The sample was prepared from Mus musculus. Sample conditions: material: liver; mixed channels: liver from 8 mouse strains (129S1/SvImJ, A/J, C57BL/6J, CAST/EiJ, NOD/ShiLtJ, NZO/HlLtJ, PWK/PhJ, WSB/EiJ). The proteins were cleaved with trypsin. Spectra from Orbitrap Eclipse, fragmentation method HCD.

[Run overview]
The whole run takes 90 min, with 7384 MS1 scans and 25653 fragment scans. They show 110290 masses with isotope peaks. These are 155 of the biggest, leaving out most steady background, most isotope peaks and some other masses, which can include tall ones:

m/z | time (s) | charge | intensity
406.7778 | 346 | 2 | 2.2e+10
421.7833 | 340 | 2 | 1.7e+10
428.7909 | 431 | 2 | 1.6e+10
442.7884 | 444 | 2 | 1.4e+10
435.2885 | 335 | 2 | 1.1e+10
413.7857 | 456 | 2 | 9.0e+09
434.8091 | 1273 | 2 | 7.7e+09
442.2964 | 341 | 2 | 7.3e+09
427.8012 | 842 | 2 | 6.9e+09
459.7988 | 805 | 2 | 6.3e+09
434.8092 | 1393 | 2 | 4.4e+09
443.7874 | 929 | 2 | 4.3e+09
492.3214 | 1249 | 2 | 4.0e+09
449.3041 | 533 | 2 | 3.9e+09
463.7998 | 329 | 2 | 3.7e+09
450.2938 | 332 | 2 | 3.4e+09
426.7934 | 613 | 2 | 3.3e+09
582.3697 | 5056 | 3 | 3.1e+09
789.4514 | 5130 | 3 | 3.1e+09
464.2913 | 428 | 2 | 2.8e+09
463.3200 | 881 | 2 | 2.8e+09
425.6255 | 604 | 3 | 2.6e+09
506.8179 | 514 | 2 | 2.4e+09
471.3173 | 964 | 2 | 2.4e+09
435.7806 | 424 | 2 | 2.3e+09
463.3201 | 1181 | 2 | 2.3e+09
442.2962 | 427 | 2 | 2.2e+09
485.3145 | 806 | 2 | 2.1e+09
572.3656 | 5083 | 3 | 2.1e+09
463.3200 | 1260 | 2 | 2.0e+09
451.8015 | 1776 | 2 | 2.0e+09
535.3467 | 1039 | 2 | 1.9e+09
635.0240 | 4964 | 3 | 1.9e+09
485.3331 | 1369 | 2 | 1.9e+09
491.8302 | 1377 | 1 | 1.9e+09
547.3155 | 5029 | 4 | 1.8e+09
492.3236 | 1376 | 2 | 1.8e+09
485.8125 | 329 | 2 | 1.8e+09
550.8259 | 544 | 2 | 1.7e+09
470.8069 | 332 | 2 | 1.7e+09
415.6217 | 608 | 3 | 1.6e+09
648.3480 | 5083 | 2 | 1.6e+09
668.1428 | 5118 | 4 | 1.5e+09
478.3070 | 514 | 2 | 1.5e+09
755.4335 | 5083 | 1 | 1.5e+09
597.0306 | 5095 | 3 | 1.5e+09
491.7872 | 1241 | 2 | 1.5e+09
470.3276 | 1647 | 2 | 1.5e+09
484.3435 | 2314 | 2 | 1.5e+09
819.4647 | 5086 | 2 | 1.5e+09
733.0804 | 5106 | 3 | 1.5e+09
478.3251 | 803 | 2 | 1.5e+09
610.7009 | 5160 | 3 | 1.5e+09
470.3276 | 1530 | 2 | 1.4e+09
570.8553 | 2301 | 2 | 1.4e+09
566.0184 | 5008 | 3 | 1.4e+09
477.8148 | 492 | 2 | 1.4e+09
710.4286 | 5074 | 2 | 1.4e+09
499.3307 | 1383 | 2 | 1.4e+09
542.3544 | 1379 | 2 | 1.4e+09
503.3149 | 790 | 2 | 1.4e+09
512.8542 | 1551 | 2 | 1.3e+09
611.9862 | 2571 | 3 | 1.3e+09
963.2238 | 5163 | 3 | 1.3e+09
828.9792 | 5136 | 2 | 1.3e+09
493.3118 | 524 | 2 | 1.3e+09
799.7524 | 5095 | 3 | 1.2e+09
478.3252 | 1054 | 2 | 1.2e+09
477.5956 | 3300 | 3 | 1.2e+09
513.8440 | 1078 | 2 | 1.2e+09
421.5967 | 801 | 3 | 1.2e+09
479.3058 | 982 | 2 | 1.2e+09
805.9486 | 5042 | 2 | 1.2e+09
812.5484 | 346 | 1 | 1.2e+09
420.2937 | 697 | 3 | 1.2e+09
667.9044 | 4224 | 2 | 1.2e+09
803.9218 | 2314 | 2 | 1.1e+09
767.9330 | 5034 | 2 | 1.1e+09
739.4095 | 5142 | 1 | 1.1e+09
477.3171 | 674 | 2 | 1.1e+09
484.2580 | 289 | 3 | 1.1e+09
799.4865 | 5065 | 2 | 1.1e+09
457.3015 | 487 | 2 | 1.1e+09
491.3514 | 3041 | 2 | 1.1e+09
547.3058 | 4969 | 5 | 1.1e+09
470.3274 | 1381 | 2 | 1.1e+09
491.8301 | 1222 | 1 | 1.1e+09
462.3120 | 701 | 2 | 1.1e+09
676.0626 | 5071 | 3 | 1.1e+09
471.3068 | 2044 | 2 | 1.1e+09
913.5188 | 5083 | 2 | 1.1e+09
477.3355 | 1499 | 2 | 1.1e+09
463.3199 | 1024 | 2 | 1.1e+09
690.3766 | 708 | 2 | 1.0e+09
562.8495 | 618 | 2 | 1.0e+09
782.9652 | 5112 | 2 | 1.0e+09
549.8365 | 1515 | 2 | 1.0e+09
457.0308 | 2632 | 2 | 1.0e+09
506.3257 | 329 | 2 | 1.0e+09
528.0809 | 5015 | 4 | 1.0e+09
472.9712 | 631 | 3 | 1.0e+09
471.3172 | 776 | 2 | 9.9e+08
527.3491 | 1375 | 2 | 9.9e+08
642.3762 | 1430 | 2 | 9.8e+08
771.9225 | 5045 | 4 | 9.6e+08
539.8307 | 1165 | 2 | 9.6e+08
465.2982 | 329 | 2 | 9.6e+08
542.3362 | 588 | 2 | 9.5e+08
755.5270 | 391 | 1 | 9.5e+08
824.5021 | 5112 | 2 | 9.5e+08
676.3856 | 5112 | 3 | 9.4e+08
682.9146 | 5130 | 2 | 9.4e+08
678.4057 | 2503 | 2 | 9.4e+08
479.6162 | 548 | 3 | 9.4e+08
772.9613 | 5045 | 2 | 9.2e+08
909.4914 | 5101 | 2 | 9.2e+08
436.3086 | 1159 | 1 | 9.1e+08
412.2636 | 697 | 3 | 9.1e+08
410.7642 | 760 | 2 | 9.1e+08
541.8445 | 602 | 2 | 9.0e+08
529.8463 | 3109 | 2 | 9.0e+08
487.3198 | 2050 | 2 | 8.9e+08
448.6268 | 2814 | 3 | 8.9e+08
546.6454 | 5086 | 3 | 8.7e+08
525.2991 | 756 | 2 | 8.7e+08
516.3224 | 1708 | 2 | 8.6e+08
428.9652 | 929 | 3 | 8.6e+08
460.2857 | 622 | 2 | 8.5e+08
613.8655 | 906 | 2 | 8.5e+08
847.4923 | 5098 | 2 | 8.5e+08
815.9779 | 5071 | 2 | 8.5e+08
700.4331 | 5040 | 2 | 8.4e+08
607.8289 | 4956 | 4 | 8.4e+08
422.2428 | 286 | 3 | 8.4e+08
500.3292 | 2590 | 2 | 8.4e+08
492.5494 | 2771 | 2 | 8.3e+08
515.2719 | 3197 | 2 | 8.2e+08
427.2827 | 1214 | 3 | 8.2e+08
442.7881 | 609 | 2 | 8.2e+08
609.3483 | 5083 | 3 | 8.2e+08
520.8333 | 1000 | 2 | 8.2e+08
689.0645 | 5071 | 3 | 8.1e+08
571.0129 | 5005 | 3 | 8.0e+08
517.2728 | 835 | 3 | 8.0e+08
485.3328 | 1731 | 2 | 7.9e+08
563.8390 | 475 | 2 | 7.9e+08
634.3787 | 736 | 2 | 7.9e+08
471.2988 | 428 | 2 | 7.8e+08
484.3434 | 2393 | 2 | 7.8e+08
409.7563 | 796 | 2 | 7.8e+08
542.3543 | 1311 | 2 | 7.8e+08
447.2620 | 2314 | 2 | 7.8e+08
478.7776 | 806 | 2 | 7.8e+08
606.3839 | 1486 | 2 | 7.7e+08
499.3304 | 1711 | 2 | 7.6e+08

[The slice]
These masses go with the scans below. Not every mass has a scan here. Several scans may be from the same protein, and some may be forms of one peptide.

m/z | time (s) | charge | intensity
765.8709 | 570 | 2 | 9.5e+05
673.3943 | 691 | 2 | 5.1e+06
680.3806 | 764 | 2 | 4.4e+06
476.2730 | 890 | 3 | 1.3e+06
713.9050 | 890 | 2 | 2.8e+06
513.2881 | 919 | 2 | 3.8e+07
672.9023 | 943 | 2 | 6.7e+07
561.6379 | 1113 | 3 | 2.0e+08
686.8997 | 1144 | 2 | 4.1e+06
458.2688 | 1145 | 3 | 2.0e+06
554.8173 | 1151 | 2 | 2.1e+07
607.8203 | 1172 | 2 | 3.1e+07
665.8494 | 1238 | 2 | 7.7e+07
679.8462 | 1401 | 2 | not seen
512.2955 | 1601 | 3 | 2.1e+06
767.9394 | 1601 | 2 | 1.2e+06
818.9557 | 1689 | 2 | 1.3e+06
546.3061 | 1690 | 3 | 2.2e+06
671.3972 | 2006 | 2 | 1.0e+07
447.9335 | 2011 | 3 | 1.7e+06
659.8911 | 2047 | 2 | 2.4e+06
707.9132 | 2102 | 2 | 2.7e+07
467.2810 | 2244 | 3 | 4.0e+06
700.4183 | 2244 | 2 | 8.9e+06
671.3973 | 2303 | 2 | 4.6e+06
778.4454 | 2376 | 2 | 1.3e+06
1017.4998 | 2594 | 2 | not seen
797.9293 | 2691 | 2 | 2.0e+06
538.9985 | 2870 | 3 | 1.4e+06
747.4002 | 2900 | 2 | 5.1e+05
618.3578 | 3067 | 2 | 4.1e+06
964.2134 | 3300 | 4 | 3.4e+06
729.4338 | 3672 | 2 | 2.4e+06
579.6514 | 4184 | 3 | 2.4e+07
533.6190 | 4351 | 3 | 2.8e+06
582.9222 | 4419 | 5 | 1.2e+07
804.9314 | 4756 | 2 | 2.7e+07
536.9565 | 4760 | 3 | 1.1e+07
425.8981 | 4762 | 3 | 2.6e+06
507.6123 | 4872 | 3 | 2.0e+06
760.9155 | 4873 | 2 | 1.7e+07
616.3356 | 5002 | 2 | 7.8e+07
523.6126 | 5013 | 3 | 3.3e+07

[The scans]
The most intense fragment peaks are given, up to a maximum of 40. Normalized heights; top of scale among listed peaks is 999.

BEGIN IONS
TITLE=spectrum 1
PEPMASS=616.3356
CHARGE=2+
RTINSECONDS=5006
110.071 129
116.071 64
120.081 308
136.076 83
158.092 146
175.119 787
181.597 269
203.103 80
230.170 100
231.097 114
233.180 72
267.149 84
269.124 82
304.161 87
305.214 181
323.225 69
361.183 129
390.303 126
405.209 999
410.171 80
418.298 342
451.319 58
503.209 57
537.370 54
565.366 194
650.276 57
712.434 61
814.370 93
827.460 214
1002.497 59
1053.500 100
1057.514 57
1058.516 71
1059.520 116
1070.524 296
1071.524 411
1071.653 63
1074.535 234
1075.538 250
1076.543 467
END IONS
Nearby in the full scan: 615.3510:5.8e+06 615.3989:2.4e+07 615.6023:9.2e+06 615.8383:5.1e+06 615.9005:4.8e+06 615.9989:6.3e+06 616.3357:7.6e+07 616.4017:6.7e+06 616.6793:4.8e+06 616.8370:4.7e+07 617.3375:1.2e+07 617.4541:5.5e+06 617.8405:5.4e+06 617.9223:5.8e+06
Proposed peptide: [TMTpro]-LFFDTER [confident]
Protein: 5-hydroxyisourate hydrolase (Urah, Q9CRB3)
Fragment annotation: 120.081 (F immonium); 158.092 (y1-NH3); 175.119 (y1); 203.103 (int(TE-CO)); 231.097 (int(TE)); 304.161 (y2); 305.214 (intact tag); 390.303 (a1); 405.209 (y3); 410.171 (int(FFD)); 418.298 (b1); 503.209 (y4-NH3); 537.370 (a2); 565.366 (b2); 650.276 (y5-NH3); 712.434 (b3); 814.370 (y6); 827.460 (b4)

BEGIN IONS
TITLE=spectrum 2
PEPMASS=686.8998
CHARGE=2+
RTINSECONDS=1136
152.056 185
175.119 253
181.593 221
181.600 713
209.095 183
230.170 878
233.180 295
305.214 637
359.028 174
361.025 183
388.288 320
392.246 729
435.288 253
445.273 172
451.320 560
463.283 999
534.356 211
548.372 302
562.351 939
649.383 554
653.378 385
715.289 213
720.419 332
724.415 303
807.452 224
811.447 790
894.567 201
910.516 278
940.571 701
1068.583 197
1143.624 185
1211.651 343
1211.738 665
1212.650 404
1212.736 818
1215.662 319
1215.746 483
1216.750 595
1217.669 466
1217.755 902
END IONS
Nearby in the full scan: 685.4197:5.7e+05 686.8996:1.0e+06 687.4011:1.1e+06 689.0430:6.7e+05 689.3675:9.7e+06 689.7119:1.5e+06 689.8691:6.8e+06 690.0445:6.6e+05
Proposed peptide: [TMTpro]-SAVSASS[Formyl]K[TMTpro] [fairly confident]; or [TMTpro]-SAVSAS[Formyl]SK[TMTpro] [doubtful]
These differ only in where the modification sits.
Protein: Cytochrome b-c1 complex subunit 7 (Uqcrb, Q9D855)
Fragment annotation under the best match: 305.214 (intact tag); 392.246 (b1); 435.288 (a2); 445.273 (b2-H2O); 451.320 (y1); 463.283 (b2); 534.356 (a3); 562.351 (b3); 649.383 (b4); 653.378 (y3); 720.419 (b5); 724.415 (y4); 807.452 (b6); 811.447 (y5); 910.516 (y6)

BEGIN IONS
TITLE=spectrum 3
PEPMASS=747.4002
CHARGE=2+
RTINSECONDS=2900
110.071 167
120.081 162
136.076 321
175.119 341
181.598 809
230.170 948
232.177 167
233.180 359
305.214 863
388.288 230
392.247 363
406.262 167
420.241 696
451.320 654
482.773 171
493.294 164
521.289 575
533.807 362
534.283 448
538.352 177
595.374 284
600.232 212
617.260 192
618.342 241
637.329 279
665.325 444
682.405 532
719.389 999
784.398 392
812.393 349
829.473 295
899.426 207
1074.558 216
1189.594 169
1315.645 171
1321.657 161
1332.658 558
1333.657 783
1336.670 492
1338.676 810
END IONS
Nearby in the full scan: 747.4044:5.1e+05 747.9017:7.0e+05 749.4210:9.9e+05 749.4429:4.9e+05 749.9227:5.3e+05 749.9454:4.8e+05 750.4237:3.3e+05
Proposed peptide: [TMTpro]-DNMFSGSK[TMTpro] [confident]
Protein: Glucose-6-phosphate isomerase (Gpi, P06745)
Fragment annotation: 120.081 (F immonium); 305.214 (intact tag); 392.247 (a1); 420.241 (b1); 451.320 (y1); 534.283 (b2); 538.352 (y2); 595.374 (y3); 637.329 (a3); 665.325 (b3); 682.405 (y4); 784.398 (a4); 812.393 (b4); 829.473 (y5); 899.426 (b5); 1074.558 (y7)

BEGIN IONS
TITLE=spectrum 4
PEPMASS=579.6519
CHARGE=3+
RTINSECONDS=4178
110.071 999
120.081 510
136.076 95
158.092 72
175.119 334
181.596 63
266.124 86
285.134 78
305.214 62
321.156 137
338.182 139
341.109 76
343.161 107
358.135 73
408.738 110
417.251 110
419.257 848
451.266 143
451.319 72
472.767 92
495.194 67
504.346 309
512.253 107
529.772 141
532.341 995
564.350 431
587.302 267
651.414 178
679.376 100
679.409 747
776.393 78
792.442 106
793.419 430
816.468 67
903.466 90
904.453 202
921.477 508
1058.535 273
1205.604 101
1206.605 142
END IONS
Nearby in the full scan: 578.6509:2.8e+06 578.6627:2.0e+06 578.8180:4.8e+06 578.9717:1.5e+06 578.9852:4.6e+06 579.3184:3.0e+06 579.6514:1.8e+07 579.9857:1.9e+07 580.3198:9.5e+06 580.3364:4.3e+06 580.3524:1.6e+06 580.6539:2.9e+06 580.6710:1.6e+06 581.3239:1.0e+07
Proposed peptide: [TMTpro]-NIFHQNDIIYR [confident]
Protein: Cytochrome P450 4A12A (Cyp4a12a, Q91WL5) (or a close relative)
Fragment annotation: 110.071 (H immonium); 120.081 (F immonium); 136.076 (Y immonium); 158.092 (y1-NH3); 175.119 (y1); 266.124 (int(HQ)); 285.134 (int(FH)); 305.214 (intact tag); 321.156 (y2-NH3); 338.182 (y2); 343.161 (int(NDI)); 358.135 (int(QND)); 408.738 (b4(2+)); 419.257 (b1); 451.266 (y3); 472.767 (b5(2+)); 495.194 (int(HQND)); 504.346 (a2); 529.772 (y8(2+)); 532.341 (b2); 564.350 (y4); 587.302 (b7(2+)); 651.414 (a3); 679.376 (y5); 679.409 (b3); 776.393 (y6-NH3); 793.419 (y6); 816.468 (b4); 903.466 (y7-H2O); 904.453 (y7-NH3); 921.477 (y7); 1058.535 (y8); 1205.604 (y9); 1206.605 (y9 isotope)

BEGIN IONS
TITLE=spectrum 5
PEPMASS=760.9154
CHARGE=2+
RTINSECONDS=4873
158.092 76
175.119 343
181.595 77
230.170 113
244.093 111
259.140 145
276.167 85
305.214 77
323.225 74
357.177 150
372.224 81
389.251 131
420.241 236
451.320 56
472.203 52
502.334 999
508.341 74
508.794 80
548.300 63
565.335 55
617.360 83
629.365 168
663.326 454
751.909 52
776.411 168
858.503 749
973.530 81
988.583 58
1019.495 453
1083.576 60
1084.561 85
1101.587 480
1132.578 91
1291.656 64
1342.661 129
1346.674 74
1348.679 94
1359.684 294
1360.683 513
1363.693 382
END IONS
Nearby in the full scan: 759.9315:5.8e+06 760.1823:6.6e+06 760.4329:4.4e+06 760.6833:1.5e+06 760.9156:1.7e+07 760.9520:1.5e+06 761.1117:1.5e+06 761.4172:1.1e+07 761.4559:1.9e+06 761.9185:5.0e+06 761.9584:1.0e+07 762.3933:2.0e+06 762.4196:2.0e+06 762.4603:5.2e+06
Proposed peptide: [TMTpro]-DQDLQDILTR [confident]
Protein: Cytochrome P450 4A12A (Cyp4a12a, Q91WL5) (or a close relative)
Fragment annotation: 158.092 (y1-NH3); 175.119 (y1); 244.093 (int(QD)); 259.140 (y2-NH3); 276.167 (y2); 305.214 (intact tag); 357.177 (int(QDL)); 372.224 (y3-NH3); 389.251 (y3); 420.241 (b1); 472.203 (int(DLQD)); 502.334 (y4); 548.300 (b2); 617.360 (y5); 663.326 (b3); 751.909 (prec-H2O(2+)); 776.411 (b4); 858.503 (y7); 973.530 (y8); 1019.495 (b6); 1083.576 (y9-H2O); 1084.561 (y9-NH3); 1101.587 (y9); 1132.578 (b7)

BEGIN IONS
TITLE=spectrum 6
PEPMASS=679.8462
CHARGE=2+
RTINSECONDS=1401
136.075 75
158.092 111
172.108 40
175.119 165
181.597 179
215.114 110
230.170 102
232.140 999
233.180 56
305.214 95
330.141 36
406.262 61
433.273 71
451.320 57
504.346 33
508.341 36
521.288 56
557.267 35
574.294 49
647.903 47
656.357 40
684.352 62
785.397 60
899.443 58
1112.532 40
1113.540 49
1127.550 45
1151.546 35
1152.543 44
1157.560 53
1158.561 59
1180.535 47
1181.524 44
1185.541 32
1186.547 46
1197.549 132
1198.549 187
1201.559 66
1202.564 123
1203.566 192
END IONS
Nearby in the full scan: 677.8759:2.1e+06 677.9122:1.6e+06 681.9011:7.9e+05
Proposed peptide: [TMTpro]-TS[Formyl]YTNLDGR [fairly confident]
Protein: 5-hydroxyisourate hydrolase (Urah, Q9CRB3)
Fragment annotation: 136.075 (Y immonium); 158.092 (y1-NH3); 175.119 (y1); 215.114 (y2-NH3); 232.140 (y2); 305.214 (intact tag); 330.141 (y3-NH3); 406.262 (b1); 521.288 (b2); 557.267 (y5-NH3); 574.294 (y5); 656.357 (a3); 684.352 (b3); 785.397 (b4); 899.443 (b5); 1127.550 (b7)

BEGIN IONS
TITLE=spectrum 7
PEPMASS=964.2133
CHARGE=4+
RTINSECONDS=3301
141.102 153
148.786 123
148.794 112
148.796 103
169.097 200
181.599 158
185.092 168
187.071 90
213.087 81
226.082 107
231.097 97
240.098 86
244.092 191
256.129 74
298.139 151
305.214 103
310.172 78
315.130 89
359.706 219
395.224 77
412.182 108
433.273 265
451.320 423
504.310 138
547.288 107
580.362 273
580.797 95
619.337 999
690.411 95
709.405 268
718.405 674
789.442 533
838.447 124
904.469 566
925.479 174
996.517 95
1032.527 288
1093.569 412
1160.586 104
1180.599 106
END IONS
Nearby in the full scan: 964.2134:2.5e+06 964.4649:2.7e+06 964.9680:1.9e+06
Proposed peptide: [TMTpro]-QADVADQQTTELPAENGETENQSPASEEEK[TMTpro] [confident]
Protein: Non-histone chromosomal protein HMG-14 (Hmgn1, P18608)
Fragment annotation: 141.102 (int(PA-CO)); 169.097 (int(PA)); 185.092 (int(SP)); 187.071 (int(AD)); 213.087 (int(TE-H2O)); 231.097 (int(TE)); 244.092 (int(DQ)); 256.129 (int(SPA)); 298.139 (int(PAE)); 305.214 (intact tag); 315.130 (int(ADQ)); 412.182 (int(PAEN)); 433.273 (b1); 451.320 (y1); 504.310 (b2); 547.288 (y7(2+)); 580.362 (y2); 619.337 (b3); 690.411 (a4); 709.405 (y3); 718.405 (b4); 789.442 (b5); 838.447 (y4); 904.469 (b6); 925.479 (y5); 996.517 (y6); 1032.527 (b7); 1093.569 (y7); 1160.586 (b8); 1180.599 (y8)

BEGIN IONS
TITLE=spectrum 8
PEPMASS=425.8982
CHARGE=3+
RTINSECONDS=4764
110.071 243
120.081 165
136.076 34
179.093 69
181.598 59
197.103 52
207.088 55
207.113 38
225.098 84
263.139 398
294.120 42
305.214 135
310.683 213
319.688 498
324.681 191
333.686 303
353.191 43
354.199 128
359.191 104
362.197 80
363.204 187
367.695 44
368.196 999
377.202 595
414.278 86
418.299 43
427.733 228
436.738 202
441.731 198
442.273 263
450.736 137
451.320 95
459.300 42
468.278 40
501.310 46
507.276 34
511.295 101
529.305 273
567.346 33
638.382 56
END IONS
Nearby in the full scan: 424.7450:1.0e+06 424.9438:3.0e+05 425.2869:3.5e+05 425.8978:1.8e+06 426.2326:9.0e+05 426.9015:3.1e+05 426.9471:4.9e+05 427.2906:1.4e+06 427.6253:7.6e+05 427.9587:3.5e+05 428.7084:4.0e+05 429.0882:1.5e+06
Proposed peptide: [TMTpro]-HSHSFLPF [confident]
Protein: Cytochrome P450 4A12A (Cyp4a12a, Q91WL5) (or a close relative)
Fragment annotation: 110.071 (H immonium); 120.081 (F immonium); 197.103 (int(SH-CO)); 207.088 (int(SH-H2O)); 225.098 (int(SH)); 263.139 (y2); 305.214 (intact tag); 324.681 (b3-H2O(2+)); 333.686 (b3(2+)); 368.196 (b4-H2O(2+)); 377.202 (b4(2+)); 414.278 (a1); 441.731 (b5-H2O(2+)); 442.273 (b1); 450.736 (b5(2+)); 501.310 (a2); 507.276 (b6(2+)); 511.295 (b2-H2O); 529.305 (b2)

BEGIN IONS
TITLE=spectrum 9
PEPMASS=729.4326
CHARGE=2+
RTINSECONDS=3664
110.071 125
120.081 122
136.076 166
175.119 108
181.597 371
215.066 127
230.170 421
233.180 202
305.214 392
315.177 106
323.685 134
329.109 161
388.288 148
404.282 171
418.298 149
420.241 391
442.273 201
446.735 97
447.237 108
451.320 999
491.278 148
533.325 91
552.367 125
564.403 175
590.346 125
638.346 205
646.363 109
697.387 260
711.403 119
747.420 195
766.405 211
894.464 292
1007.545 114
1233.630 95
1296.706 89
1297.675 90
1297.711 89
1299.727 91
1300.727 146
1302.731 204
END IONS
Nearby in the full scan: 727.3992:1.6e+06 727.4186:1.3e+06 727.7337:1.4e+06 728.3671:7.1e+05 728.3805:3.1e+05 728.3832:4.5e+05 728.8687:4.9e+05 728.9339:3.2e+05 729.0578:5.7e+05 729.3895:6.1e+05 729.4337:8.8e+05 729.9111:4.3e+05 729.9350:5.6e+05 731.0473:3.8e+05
Proposed peptide: [TMTpro]-DAFQQIK[TMTpro] [confident]
Protein: Dipeptidyl peptidase 2 (Dpp7, Q9ET22)
Fragment annotation: 120.081 (F immonium); 305.214 (intact tag); 420.241 (b1); 451.320 (y1); 491.278 (b2); 564.403 (y2); 638.346 (b3); 766.405 (b4); 894.464 (b5); 1007.545 (b6)

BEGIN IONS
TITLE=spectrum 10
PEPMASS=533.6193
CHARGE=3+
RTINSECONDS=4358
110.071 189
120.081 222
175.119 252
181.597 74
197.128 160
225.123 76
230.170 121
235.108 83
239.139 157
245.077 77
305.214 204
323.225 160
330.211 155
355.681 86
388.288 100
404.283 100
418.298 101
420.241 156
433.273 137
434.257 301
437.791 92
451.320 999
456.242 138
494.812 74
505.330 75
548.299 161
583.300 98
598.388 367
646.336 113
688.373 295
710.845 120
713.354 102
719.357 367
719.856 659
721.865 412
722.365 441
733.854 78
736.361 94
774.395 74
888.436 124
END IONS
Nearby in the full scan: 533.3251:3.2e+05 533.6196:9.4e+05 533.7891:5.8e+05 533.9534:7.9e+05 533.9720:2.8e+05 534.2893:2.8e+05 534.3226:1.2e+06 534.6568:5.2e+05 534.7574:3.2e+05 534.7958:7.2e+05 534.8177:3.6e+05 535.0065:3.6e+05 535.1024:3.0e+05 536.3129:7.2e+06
Proposed peptide: no reliable match

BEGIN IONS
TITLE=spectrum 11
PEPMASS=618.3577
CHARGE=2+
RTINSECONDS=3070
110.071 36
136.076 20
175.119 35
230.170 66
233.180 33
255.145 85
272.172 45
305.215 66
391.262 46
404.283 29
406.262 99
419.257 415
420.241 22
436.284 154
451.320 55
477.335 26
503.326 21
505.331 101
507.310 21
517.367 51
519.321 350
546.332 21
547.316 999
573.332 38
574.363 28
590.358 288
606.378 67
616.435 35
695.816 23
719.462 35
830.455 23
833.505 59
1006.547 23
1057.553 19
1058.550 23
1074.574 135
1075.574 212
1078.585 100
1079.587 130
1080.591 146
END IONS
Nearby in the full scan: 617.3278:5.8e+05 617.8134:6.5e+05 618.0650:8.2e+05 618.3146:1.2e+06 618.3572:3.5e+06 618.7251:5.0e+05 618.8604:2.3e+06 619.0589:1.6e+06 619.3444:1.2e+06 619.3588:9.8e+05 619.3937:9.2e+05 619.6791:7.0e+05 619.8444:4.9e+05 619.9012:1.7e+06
Proposed peptide: [TMTpro]-TTVINMPR [fairly confident]
Protein: Interferon-induced transmembrane protein 2 (Ifitm2, Q99J93) (or a close relative)
Fragment annotation: 175.119 (y1); 255.145 (y2-NH3); 272.172 (y2); 305.215 (intact tag); 406.262 (b1); 507.310 (b2); 606.378 (b3); 719.462 (b4); 830.455 (y7); 833.505 (b5)

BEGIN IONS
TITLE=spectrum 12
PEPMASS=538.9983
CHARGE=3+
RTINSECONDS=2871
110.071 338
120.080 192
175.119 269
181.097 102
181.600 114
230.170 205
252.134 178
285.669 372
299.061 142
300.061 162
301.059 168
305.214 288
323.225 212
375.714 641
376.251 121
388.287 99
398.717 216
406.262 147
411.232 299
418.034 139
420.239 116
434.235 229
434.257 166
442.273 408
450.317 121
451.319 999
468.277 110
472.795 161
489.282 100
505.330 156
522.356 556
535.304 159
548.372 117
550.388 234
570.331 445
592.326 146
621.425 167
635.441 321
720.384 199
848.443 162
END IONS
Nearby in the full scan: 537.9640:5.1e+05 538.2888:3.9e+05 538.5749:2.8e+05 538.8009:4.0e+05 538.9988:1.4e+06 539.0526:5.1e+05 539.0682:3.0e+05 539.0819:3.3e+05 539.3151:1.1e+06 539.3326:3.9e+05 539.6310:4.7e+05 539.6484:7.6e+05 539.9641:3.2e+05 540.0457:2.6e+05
Proposed peptide: [TMTpro]-HQPT[Formyl]AIIAK[TMTpro] [fairly confident]
Protein: Transketolase (Tkt, P40142)
Fragment annotation: 110.071 (H immonium); 285.669 (b2(2+)); 305.214 (intact tag); 398.717 (b4(2+)); 434.235 (b5(2+)); 442.273 (b1); 451.319 (y1); 505.330 (y2-NH3); 522.356 (y2); 570.331 (b2); 635.441 (y3)

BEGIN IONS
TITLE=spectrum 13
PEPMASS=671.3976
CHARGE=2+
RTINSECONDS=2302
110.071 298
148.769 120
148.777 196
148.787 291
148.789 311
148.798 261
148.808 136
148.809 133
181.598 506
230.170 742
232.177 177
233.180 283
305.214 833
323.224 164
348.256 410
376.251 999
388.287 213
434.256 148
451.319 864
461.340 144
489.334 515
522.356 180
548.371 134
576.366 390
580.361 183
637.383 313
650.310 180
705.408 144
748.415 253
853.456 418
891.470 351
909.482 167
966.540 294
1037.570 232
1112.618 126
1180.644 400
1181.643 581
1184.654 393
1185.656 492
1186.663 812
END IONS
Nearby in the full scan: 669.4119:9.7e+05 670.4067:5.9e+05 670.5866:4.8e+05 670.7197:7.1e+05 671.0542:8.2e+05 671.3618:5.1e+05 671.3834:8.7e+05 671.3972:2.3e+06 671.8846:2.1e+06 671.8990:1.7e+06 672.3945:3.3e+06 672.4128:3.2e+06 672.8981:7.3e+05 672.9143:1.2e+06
Proposed peptide: [TMTpro]-ALST[Formyl]GEK[TMTpro] [fairly confident]
Protein: Peptidyl-prolyl cis-trans isomerase A (Ppia, P17742)
Fragment annotation: 305.214 (intact tag); 348.256 (a1); 376.251 (b1); 451.319 (y1); 461.340 (a2); 489.334 (b2); 548.371 (a3); 576.366 (b3); 580.361 (y2); 637.383 (y3); 705.408 (b4); 748.415 (y4-H2O); 853.456 (y5); 891.470 (b6); 966.540 (y6)

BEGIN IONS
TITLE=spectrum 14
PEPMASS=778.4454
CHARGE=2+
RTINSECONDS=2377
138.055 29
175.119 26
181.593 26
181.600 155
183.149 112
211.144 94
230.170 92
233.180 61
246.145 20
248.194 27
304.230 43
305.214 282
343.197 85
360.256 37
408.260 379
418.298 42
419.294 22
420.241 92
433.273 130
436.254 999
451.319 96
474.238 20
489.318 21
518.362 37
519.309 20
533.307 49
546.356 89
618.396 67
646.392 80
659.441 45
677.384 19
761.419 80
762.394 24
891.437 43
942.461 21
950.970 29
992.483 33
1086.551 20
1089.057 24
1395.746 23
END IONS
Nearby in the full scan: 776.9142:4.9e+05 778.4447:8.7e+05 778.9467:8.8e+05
Proposed peptide: [TMTpro]-DVNEETIK[TMTpro] [fairly confident]
Protein: Peroxisomal ATPase PEX1 (Pex1, Q5BL07)
Fragment annotation: 305.214 (intact tag); 420.241 (b1); 451.319 (y1); 519.309 (b2); 762.394 (b4); 891.437 (b5); 992.483 (b6)

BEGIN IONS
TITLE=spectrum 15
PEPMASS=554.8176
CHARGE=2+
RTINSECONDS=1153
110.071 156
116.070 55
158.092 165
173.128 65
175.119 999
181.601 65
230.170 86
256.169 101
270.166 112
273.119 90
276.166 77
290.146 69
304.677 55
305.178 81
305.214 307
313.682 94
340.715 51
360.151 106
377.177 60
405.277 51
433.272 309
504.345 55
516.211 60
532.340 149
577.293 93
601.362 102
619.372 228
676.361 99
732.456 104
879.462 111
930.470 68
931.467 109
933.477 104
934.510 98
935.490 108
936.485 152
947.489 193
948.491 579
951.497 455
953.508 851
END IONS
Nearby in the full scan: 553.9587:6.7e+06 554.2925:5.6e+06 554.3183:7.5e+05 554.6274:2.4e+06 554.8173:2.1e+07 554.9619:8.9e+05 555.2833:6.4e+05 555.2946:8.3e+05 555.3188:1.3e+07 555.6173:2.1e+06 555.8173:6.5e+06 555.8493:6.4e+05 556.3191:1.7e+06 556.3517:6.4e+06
Proposed peptide: [TMTpro]-QVSLSDR [confident]
Protein: Cytochrome P450 2J5 (Cyp2j5, O54749)
Fragment annotation: 158.092 (y1-NH3); 175.119 (y1); 273.119 (y2-NH3); 290.146 (y2); 305.214 (intact tag); 360.151 (y3-NH3); 377.177 (y3); 405.277 (a1); 433.272 (b1); 504.345 (a2); 532.340 (b2); 577.293 (y5); 601.362 (b3-H2O); 619.372 (b3); 676.361 (y6); 732.456 (b4); 934.510 (b6)

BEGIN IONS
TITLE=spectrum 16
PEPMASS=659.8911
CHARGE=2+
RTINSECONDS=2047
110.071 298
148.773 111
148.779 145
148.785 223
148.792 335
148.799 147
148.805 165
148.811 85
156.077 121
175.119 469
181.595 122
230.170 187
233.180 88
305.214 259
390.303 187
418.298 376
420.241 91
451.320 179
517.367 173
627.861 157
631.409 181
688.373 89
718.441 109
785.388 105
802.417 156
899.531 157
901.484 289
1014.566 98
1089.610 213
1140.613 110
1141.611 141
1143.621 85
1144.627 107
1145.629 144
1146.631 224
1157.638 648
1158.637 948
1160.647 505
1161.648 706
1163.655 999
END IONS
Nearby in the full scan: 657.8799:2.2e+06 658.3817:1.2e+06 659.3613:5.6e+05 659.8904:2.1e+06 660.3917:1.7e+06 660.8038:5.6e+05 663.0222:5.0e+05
Proposed peptide: [TMTpro]-LVNSQGQLR [confident]
Protein: Haloacid dehalogenase-like hydrolase domain-containing 5 (Hdhd5, Q91WM2)
Fragment annotation: 175.119 (y1); 305.214 (intact tag); 390.303 (a1); 418.298 (b1); 517.367 (b2); 631.409 (b3); 688.373 (y6); 718.441 (b4); 785.388 (y7-NH3); 802.417 (y7); 901.484 (y8)

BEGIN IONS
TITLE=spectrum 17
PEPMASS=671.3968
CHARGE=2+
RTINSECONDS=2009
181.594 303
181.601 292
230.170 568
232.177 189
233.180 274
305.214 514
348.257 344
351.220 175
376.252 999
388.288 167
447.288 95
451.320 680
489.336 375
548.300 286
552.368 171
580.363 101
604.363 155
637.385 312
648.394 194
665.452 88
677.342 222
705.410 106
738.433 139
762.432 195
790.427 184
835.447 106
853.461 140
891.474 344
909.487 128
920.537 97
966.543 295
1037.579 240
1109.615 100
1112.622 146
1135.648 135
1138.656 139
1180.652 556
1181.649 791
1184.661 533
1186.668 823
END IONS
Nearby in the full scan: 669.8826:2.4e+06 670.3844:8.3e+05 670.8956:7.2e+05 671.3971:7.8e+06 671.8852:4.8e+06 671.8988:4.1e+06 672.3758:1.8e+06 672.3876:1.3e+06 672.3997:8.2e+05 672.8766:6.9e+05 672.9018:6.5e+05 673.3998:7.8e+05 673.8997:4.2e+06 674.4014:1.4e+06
Same precursor as scan 13, but 5 min earlier. A modification may sit on another residue here, which would move the fragments between the two sites. The peaks in common include scan 13's b2, b4, b6, y1, y2, y3, y5 and y6.
Proposed peptide: [TMTpro]-ALS[Formyl]TGEK[TMTpro] [fairly confident]
Protein: Peptidyl-prolyl cis-trans isomerase A (Ppia, P17742)
Fragment annotation: 305.214 (intact tag); 348.257 (a1); 376.252 (b1); 451.320 (y1); 489.336 (b2); 580.363 (y2); 604.363 (b3); 637.385 (y3); 705.410 (b4); 738.433 (y4); 762.432 (b5); 835.447 (y5-H2O); 853.461 (y5); 891.474 (b6); 966.543 (y6)

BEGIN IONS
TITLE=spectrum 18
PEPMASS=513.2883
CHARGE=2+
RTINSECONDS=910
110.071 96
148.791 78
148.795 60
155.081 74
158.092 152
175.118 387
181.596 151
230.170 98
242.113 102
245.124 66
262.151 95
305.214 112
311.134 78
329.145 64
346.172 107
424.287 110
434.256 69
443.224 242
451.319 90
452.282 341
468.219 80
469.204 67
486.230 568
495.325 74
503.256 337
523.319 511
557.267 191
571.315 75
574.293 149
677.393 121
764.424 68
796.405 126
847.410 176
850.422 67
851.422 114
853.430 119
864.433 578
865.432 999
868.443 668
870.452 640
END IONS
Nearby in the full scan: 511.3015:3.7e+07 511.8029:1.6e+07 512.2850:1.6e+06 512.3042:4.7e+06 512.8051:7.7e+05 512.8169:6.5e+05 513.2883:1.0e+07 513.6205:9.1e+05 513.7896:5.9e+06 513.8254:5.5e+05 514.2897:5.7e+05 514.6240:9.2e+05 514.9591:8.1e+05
Proposed peptide: [TMTpro]-FAPGSSR [confident]
Protein: Cytochrome P450 4A12A (Cyp4a12a, Q91WL5) (or a close relative)
Fragment annotation: 158.092 (y1-NH3); 175.118 (y1); 242.113 (int(PGS)); 245.124 (y2-NH3); 262.151 (y2); 305.214 (intact tag); 329.145 (int(PGSS)); 424.287 (a1); 452.282 (b1); 486.230 (y5-NH3); 495.325 (a2); 503.256 (y5); 523.319 (b2); 557.267 (y6-NH3); 574.293 (y6); 677.393 (b4); 764.424 (b5)

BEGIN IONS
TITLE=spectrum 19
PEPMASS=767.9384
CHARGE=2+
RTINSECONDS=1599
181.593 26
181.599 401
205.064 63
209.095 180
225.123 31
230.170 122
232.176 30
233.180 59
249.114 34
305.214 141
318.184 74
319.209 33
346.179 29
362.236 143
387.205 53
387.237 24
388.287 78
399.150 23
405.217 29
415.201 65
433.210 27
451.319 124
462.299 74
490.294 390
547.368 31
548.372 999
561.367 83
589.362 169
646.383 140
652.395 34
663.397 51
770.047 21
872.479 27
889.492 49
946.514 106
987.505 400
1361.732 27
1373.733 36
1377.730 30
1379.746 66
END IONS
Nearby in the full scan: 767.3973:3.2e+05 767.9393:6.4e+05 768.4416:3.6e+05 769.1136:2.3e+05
Proposed peptide: [TMTpro]-GQVGPEDPK[TMTpro] [confident]
Protein: Opioid growth factor receptor (Ogfr, Q99PG2)
Fragment annotation: 305.214 (intact tag); 362.236 (b1); 399.150 (int(GPED)); 451.319 (y1); 462.299 (a2); 490.294 (b2); 548.372 (y2); 561.367 (a3); 589.362 (b3); 646.383 (b4); 663.397 (y3); 872.479 (b6); 889.492 (y5); 946.514 (y6); 987.505 (b7)

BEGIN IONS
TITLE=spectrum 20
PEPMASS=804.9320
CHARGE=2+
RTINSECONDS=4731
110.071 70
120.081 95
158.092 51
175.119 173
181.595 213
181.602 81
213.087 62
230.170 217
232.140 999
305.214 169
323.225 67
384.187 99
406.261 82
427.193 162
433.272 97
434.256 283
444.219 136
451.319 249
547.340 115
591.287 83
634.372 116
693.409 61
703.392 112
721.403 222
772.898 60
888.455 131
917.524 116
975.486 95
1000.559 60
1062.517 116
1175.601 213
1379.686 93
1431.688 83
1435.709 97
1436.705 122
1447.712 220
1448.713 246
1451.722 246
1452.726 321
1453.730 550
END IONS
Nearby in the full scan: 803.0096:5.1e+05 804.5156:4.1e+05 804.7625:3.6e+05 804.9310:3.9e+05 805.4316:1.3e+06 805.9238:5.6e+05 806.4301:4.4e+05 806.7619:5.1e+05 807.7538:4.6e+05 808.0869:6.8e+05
Proposed peptide: [TMTpro]-ELSSPVTFPDGR [confident]
Protein: Cytochrome P450 4A12A (Cyp4a12a, Q91WL5) (or a close relative)
Fragment annotation: 120.081 (F immonium); 158.092 (y1-NH3); 175.119 (y1); 213.087 (int(PD)); 232.140 (y2); 305.214 (intact tag); 406.261 (a1); 427.193 (y4-NH3); 434.256 (b1); 444.219 (y4); 547.340 (b2); 591.287 (y5); 634.372 (b3); 693.409 (a4); 703.392 (b4-H2O); 721.403 (b4); 888.455 (y8); 917.524 (b6); 975.486 (y9); 1000.559 (b7-H2O); 1062.517 (y10); 1175.601 (y11)

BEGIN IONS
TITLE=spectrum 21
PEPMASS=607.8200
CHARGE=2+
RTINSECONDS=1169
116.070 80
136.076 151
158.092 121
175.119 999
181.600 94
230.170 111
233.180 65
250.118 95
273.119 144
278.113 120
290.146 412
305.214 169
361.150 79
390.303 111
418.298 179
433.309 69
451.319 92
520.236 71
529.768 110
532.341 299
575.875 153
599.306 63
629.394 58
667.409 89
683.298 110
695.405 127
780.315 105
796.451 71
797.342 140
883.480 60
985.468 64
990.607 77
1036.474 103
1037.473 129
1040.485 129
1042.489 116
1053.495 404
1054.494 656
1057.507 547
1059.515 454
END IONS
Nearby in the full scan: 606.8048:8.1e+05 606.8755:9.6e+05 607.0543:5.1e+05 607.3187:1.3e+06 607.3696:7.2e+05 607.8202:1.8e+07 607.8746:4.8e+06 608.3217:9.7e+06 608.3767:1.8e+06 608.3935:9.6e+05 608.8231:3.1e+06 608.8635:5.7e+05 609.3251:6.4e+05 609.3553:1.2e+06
Proposed peptide: [TMTpro]-INYTEDR [confident]
Protein: Glucose-6-phosphate isomerase (Gpi, P06745) (or a close relative)
Fragment annotation: 136.076 (Y immonium); 158.092 (y1-NH3); 175.119 (y1); 250.118 (int(NY-CO)); 273.119 (y2-NH3); 278.113 (int(NY)); 290.146 (y2); 305.214 (intact tag); 390.303 (a1); 418.298 (b1); 520.236 (y4); 532.341 (b2); 599.306 (prec-NH3(2+)); 667.409 (a3); 683.298 (y5); 695.405 (b3); 780.315 (y6-NH3); 796.451 (b4); 797.342 (y6)

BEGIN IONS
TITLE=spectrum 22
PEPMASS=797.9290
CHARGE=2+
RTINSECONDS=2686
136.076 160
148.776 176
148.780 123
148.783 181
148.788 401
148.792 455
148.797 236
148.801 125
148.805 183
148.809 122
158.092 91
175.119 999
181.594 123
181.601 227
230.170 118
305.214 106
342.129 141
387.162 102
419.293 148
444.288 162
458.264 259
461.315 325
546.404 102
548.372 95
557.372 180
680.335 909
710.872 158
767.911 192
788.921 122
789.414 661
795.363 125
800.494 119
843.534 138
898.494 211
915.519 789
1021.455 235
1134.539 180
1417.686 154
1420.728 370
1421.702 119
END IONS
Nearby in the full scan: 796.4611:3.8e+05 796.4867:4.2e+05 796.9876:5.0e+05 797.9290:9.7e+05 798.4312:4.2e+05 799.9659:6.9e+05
Proposed peptide: [TMTpro]-RLPEDLYNDR [confident]
Protein: Cytochrome b-c1 complex subunit 7 (Uqcrb, Q9D855)
Fragment annotation: 136.076 (Y immonium); 158.092 (y1-NH3); 175.119 (y1); 305.214 (intact tag); 342.129 (int(PED)); 387.162 (y3-NH3); 458.264 (b5(2+)); 461.315 (b1); 546.404 (a2); 557.372 (b2-NH3); 680.335 (y5); 710.872 (b9(2+)); 788.921 (prec-H2O(2+)); 789.414 (prec-NH3(2+)); 795.363 (y6); 800.494 (b4); 898.494 (b5-NH3); 915.519 (b5); 1021.455 (y8); 1134.539 (y9); 1420.728 (b9)

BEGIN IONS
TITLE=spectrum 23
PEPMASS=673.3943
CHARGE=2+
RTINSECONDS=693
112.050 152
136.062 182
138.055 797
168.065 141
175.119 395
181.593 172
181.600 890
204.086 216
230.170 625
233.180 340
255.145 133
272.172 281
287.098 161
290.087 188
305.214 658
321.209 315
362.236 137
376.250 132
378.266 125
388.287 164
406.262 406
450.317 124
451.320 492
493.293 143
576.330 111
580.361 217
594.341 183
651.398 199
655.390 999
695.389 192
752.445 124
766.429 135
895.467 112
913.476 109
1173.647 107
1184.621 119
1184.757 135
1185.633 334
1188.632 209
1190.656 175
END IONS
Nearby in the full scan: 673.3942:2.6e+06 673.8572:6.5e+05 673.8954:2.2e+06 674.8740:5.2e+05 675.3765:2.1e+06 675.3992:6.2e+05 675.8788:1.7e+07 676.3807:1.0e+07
Proposed peptide: [TMTpro]-TSTTAEK[TMTpro] [confident]
Protein: ATP-dependent RNA helicase DDX19A (Ddx19a, Q61655)
Fragment annotation: 305.214 (intact tag); 378.266 (a1); 406.262 (b1); 451.320 (y1); 493.293 (b2); 576.330 (b3-H2O); 580.361 (y2); 594.341 (b3); 651.398 (y3); 695.389 (b4); 752.445 (y4); 766.429 (b5); 895.467 (b6)

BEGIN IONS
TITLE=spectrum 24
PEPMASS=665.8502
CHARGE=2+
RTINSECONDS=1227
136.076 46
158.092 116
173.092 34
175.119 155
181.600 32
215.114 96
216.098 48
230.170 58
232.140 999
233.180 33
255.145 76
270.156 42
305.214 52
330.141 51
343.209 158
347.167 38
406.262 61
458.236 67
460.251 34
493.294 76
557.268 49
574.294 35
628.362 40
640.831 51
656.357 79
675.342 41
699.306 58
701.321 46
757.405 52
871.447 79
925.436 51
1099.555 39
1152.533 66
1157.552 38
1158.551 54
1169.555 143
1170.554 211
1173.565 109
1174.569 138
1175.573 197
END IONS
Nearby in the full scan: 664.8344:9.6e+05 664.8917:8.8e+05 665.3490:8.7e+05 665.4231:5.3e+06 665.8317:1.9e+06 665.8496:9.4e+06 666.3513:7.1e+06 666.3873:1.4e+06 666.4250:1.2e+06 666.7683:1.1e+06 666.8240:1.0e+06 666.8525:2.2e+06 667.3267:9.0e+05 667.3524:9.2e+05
Against scan 6, the neutral mass is about 27.99 Da lighter. The peaks in common include scan 6's b1, y1, y2 and y5. Moved by the same mass: scan 6's b2 to 493.294, b3 to 656.357, b4 to 757.405, b5 to 871.447, b7 to 1099.555.
Proposed peptide: [TMTpro]-TSYTNLDGR [confident]
Protein: 5-hydroxyisourate hydrolase (Urah, Q9CRB3)
Fragment annotation: 136.076 (Y immonium); 158.092 (y1-NH3); 175.119 (y1); 215.114 (y2-NH3); 216.098 (int(TN)); 232.140 (y2); 305.214 (intact tag); 330.141 (y3-NH3); 347.167 (y3); 406.262 (b1); 460.251 (y4); 493.294 (b2); 557.268 (y5-NH3); 574.294 (y5); 628.362 (a3); 656.357 (b3); 675.342 (y6); 757.405 (b4); 871.447 (b5); 925.436 (y8); 1099.555 (b7)

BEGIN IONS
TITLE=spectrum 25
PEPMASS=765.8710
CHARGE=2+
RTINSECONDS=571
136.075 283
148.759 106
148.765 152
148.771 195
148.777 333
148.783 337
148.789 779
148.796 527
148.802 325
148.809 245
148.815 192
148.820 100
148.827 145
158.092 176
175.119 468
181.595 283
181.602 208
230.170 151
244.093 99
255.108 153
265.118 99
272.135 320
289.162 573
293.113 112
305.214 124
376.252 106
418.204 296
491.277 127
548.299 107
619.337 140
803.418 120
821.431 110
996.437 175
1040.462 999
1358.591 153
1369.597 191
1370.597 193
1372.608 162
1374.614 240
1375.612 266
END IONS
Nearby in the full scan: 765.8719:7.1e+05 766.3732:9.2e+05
Proposed peptide: [TMTpro]-ADGATTYEENR [confident]
Protein: Sphingosine kinase 2 (Sphk2, Q9JIA7)
Fragment annotation: 136.075 (Y immonium); 158.092 (y1-NH3); 175.119 (y1); 244.093 (int(DGA)); 272.135 (y2-NH3); 289.162 (y2); 305.214 (intact tag); 376.252 (b1); 418.204 (y3); 491.277 (b2); 548.299 (b3); 619.337 (b4); 803.418 (b6-H2O); 821.431 (b6); 1040.462 (y9)

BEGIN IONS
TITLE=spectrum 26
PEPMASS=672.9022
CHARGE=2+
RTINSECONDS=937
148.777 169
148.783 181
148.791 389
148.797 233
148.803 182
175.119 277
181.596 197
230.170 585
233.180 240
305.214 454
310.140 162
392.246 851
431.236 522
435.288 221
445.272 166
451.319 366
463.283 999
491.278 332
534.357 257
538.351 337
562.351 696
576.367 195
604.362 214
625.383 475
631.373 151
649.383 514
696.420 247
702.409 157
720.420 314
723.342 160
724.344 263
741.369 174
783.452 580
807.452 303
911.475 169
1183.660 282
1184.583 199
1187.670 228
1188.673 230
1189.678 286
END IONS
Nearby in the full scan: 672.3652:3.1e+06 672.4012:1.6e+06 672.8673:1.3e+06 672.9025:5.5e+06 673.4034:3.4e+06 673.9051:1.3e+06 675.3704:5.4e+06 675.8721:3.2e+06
Against scan 2, this peptide measures about 28.00 Da lighter. Shared peaks include scan 2's b1, b2, b3, b4, b5, b6 and y1. Moved by the same mass: scan 2's y3 to 625.383, y4 to 696.420, y5 to 783.452.
Proposed peptide: [TMTpro]-SAVSASSK[TMTpro] [confident]
Protein: Cytochrome b-c1 complex subunit 7 (Uqcrb, Q9D855)
Fragment annotation: 305.214 (intact tag); 392.246 (b1); 435.288 (a2); 445.272 (b2-H2O); 451.319 (y1); 463.283 (b2); 534.357 (a3); 538.351 (y2); 562.351 (b3); 625.383 (y3); 631.373 (b4-H2O); 649.383 (b4); 696.420 (y4); 702.409 (b5-H2O); 720.420 (b5); 783.452 (y5); 807.452 (b6)

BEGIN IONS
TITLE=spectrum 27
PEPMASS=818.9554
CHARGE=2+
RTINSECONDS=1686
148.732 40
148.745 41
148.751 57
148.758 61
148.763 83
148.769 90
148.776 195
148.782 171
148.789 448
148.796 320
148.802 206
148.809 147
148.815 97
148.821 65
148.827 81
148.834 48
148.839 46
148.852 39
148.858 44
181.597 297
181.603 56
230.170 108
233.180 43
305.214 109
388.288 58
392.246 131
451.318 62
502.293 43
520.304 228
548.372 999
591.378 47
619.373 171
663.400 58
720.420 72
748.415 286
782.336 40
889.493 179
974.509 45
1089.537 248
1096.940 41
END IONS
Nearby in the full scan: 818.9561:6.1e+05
Proposed peptide: [TMTpro]-SQVEPEDPK[TMTpro] [confident]
Protein: Opioid growth factor receptor (Ogfr, Q99PG2)
Fragment annotation: 305.214 (intact tag); 392.246 (b1); 451.318 (y1); 502.293 (b2-H2O); 520.304 (b2); 548.372 (y2); 591.378 (a3); 619.373 (b3); 663.400 (y3); 720.420 (a4); 748.415 (b4); 889.493 (y5); 974.509 (b6); 1089.537 (b7)

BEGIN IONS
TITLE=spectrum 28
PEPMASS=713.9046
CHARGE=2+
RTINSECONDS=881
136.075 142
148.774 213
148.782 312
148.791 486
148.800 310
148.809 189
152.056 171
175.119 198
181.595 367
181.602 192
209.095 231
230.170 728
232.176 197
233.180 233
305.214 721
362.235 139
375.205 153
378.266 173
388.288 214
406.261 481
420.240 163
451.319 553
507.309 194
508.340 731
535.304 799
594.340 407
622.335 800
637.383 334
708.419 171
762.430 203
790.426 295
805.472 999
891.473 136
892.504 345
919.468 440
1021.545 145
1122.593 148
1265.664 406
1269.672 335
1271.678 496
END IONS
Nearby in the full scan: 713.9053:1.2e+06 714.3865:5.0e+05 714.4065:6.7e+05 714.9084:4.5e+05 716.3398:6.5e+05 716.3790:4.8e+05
Proposed peptide: [TMTpro]-TESPAEGK[TMTpro] [confident]
Protein: Matrin-3 (Matr3, Q8K310)
Fragment annotation: 305.214 (intact tag); 378.266 (a1); 406.261 (b1); 451.319 (y1); 507.309 (a2); 508.340 (y2); 535.304 (b2); 594.340 (a3); 622.335 (b3); 637.383 (y3); 708.419 (y4); 762.430 (a5); 790.426 (b5); 805.472 (y5); 891.473 (a6); 892.504 (y6); 919.468 (b6); 1021.545 (y7)

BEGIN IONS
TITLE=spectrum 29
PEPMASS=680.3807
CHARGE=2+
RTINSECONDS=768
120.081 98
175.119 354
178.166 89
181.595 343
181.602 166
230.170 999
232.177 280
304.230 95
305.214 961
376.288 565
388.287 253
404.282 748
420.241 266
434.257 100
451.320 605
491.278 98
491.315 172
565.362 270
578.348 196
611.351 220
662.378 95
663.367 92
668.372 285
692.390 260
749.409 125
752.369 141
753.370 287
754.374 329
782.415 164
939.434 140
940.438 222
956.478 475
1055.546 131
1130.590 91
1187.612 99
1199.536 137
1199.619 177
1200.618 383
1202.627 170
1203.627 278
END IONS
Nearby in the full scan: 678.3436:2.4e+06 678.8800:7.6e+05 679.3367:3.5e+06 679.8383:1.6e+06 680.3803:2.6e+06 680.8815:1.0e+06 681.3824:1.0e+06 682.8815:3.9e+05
Proposed peptide: [TMTpro]-VSSNGC[Carbamidomethyl]K[TMTpro] [confident]
Protein: Cytochrome P450 4A12A (Cyp4a12a, Q91WL5)
Fragment annotation: 305.214 (intact tag); 376.288 (a1); 404.282 (b1); 451.320 (y1); 491.315 (b2); 578.348 (b3); 611.351 (y2); 668.372 (y3); 692.390 (b4); 749.409 (b5); 782.415 (y4); 956.478 (y6)

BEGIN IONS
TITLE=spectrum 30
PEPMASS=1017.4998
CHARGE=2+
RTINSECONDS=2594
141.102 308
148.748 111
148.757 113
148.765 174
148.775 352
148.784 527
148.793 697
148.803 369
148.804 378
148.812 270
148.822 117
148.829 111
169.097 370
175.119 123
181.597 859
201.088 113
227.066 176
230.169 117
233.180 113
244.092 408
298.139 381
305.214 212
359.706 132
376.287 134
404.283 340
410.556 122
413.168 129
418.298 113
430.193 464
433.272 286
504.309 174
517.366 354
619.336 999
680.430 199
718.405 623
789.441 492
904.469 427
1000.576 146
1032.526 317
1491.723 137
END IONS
Compared with scan 7, this peptide measures about 1819.84 Da lighter. Shared peaks include scan 7's b1, b2, b3, b4, b5, b6 and b7.
Proposed peptide: [TMTpro]-QADVADQQTTELPAEN [confident]
Protein: Non-histone chromosomal protein HMG-14 (Hmgn1, P18608)
Fragment annotation: 244.092 (y2-H2O); 298.139 (int(PAE)); 305.214 (intact tag); 413.168 (y4-NH3); 430.193 (y4); 433.272 (b1); 504.309 (b2); 619.336 (b3); 718.405 (b4); 789.441 (b5); 904.469 (b6); 1032.526 (b7); 1491.723 (b11)

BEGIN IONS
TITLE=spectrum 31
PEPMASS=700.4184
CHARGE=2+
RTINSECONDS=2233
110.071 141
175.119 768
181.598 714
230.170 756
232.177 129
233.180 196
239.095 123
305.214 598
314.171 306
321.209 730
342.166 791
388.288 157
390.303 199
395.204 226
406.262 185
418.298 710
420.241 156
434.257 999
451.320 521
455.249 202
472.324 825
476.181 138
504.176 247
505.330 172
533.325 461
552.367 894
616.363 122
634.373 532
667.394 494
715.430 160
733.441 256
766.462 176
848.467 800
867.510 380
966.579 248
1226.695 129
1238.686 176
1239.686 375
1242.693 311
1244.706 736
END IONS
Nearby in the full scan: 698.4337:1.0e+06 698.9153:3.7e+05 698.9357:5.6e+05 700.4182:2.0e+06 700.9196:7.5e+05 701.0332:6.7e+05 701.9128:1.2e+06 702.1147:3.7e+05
Proposed peptide: [TMTpro]-EVTVDTK[TMTpro] [confident]
Protein: Cytochrome P450 2J5 (Cyp2j5, O54749)
Fragment annotation: 305.214 (intact tag); 406.262 (a1); 434.257 (b1); 451.320 (y1); 505.330 (a2); 533.325 (b2); 552.367 (y2); 616.363 (b3-H2O); 634.373 (b3); 667.394 (y3); 715.430 (b4-H2O); 733.441 (b4); 766.462 (y4); 848.467 (b5); 867.510 (y5); 966.579 (y6)

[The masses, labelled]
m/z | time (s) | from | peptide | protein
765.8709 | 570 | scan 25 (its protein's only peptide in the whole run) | [TMTpro]-ADGATTYEENR | Sphk2 (rests on one peptide)
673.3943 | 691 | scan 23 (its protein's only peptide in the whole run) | [TMTpro]-TSTTAEK[TMTpro] | Ddx19a (rests on one peptide)
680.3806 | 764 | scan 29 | [TMTpro]-VSSNGC[Carbamidomethyl]K[TMTpro] | Cyp4a12a
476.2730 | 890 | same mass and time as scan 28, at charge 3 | [TMTpro]-TESPAEGK[TMTpro] | Matr3
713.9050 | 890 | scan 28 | [TMTpro]-TESPAEGK[TMTpro] | Matr3
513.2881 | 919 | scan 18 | [TMTpro]-FAPGSSR | Cyp4a12a (or a close relative)
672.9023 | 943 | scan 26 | [TMTpro]-SAVSASSK[TMTpro] | Uqcrb
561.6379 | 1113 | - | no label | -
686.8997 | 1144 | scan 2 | [TMTpro]-SAVSASS[Formyl]K[TMTpro] (site uncertain) | Uqcrb
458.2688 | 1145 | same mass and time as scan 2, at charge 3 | [TMTpro]-SAVSASS[Formyl]K[TMTpro] (site uncertain) | Uqcrb
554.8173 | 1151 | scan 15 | [TMTpro]-QVSLSDR | Cyp2j5
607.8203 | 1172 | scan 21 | [TMTpro]-INYTEDR | Gpi (or a close relative)
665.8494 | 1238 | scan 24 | [TMTpro]-TSYTNLDGR | Urah
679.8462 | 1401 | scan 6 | [TMTpro]-TS[Formyl]YTNLDGR | Urah
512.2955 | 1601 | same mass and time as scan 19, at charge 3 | [TMTpro]-GQVGPEDPK[TMTpro] | Ogfr
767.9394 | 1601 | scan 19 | [TMTpro]-GQVGPEDPK[TMTpro] | Ogfr
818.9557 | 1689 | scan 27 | [TMTpro]-SQVEPEDPK[TMTpro] | Ogfr
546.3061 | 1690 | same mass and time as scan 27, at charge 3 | [TMTpro]-SQVEPEDPK[TMTpro] | Ogfr
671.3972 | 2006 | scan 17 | [TMTpro]-ALS[Formyl]TGEK[TMTpro] | Ppia
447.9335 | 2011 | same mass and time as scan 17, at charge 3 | [TMTpro]-ALS[Formyl]TGEK[TMTpro] | Ppia
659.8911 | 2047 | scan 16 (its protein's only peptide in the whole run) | [TMTpro]-LVNSQGQLR | Hdhd5 (rests on one peptide)
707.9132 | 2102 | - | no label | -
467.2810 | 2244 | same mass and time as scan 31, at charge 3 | [TMTpro]-EVTVDTK[TMTpro] | Cyp2j5
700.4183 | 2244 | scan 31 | [TMTpro]-EVTVDTK[TMTpro] | Cyp2j5
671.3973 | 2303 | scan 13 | [TMTpro]-ALST[Formyl]GEK[TMTpro] | Ppia
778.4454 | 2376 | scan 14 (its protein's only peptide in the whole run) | [TMTpro]-DVNEETIK[TMTpro] | Pex1 (rests on one peptide)
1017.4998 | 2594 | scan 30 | [TMTpro]-QADVADQQTTELPAEN | Hmgn1
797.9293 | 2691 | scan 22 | [TMTpro]-RLPEDLYNDR | Uqcrb
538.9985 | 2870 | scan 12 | [TMTpro]-HQPT[Formyl]AIIAK[TMTpro] | Tkt
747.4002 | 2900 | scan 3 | [TMTpro]-DNMFSGSK[TMTpro] | Gpi
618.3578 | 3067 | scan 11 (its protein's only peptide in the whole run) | [TMTpro]-TTVINMPR | Ifitm2 (or a close relative) (rests on one peptide)
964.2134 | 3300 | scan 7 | [TMTpro]-QADVADQQTTELPAENGETENQSPASEEEK[TMTpro] | Hmgn1
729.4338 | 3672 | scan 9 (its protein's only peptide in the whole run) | [TMTpro]-DAFQQIK[TMTpro] | Dpp7 (rests on one peptide)
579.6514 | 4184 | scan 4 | [TMTpro]-NIFHQNDIIYR | Cyp4a12a (or a close relative)
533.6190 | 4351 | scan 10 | no label | -
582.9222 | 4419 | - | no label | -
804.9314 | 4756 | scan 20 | [TMTpro]-ELSSPVTFPDGR | Cyp4a12a (or a close relative)
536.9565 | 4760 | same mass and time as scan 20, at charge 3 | [TMTpro]-ELSSPVTFPDGR | Cyp4a12a (or a close relative)
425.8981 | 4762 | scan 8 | [TMTpro]-HSHSFLPF | Cyp4a12a (or a close relative)
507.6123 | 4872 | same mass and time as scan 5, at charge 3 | [TMTpro]-DQDLQDILTR | Cyp4a12a (or a close relative)
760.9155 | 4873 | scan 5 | [TMTpro]-DQDLQDILTR | Cyp4a12a (or a close relative)
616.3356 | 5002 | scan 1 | [TMTpro]-LFFDTER | Urah
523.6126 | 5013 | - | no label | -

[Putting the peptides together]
- Scans 1, 6 and 24: 2 peptides of 5-hydroxyisourate hydrolase (Urah, Q9CRB3). These scans cover residues 43-51 and 68-74 of its 118 residues.
- Scans 2, 22 and 26: 2 peptides of Cytochrome b-c1 complex subunit 7 (Uqcrb, Q9D855). These scans cover residues 5-12 and 50-59 of its 111 residues.
- Scans 3 and 21: 2 peptides of Glucose-6-phosphate isomerase (Gpi, P06745). These scans cover residues 82-96 of its 558 residues. 1 of the peptides could also come from a close relative.
- Scans 4, 5, 8, 18, 20 and 29: 6 peptides of Cytochrome P450 4A12A (Cyp4a12a, Q91WL5). These scans cover residues 67-76, 232-249, 390-401 and 434-448 of its 508 residues. 5 of the peptides could also come from a close relative.
- Scans 7 and 30: 2 peptides of Non-histone chromosomal protein HMG-14 (Hmgn1, P18608). These scans cover residues 62-91 of its 96 residues.
- Scans 15 and 31: 2 peptides of Cytochrome P450 2J5 (Cyp2j5, O54749). These scans cover residues 349-355 and 382-388 of its 501 residues.
- Scans 19 and 27: 2 peptides of Opioid growth factor receptor (Ogfr, Q99PG2). These scans cover residues 518-526 and 554-562 of its 633 residues.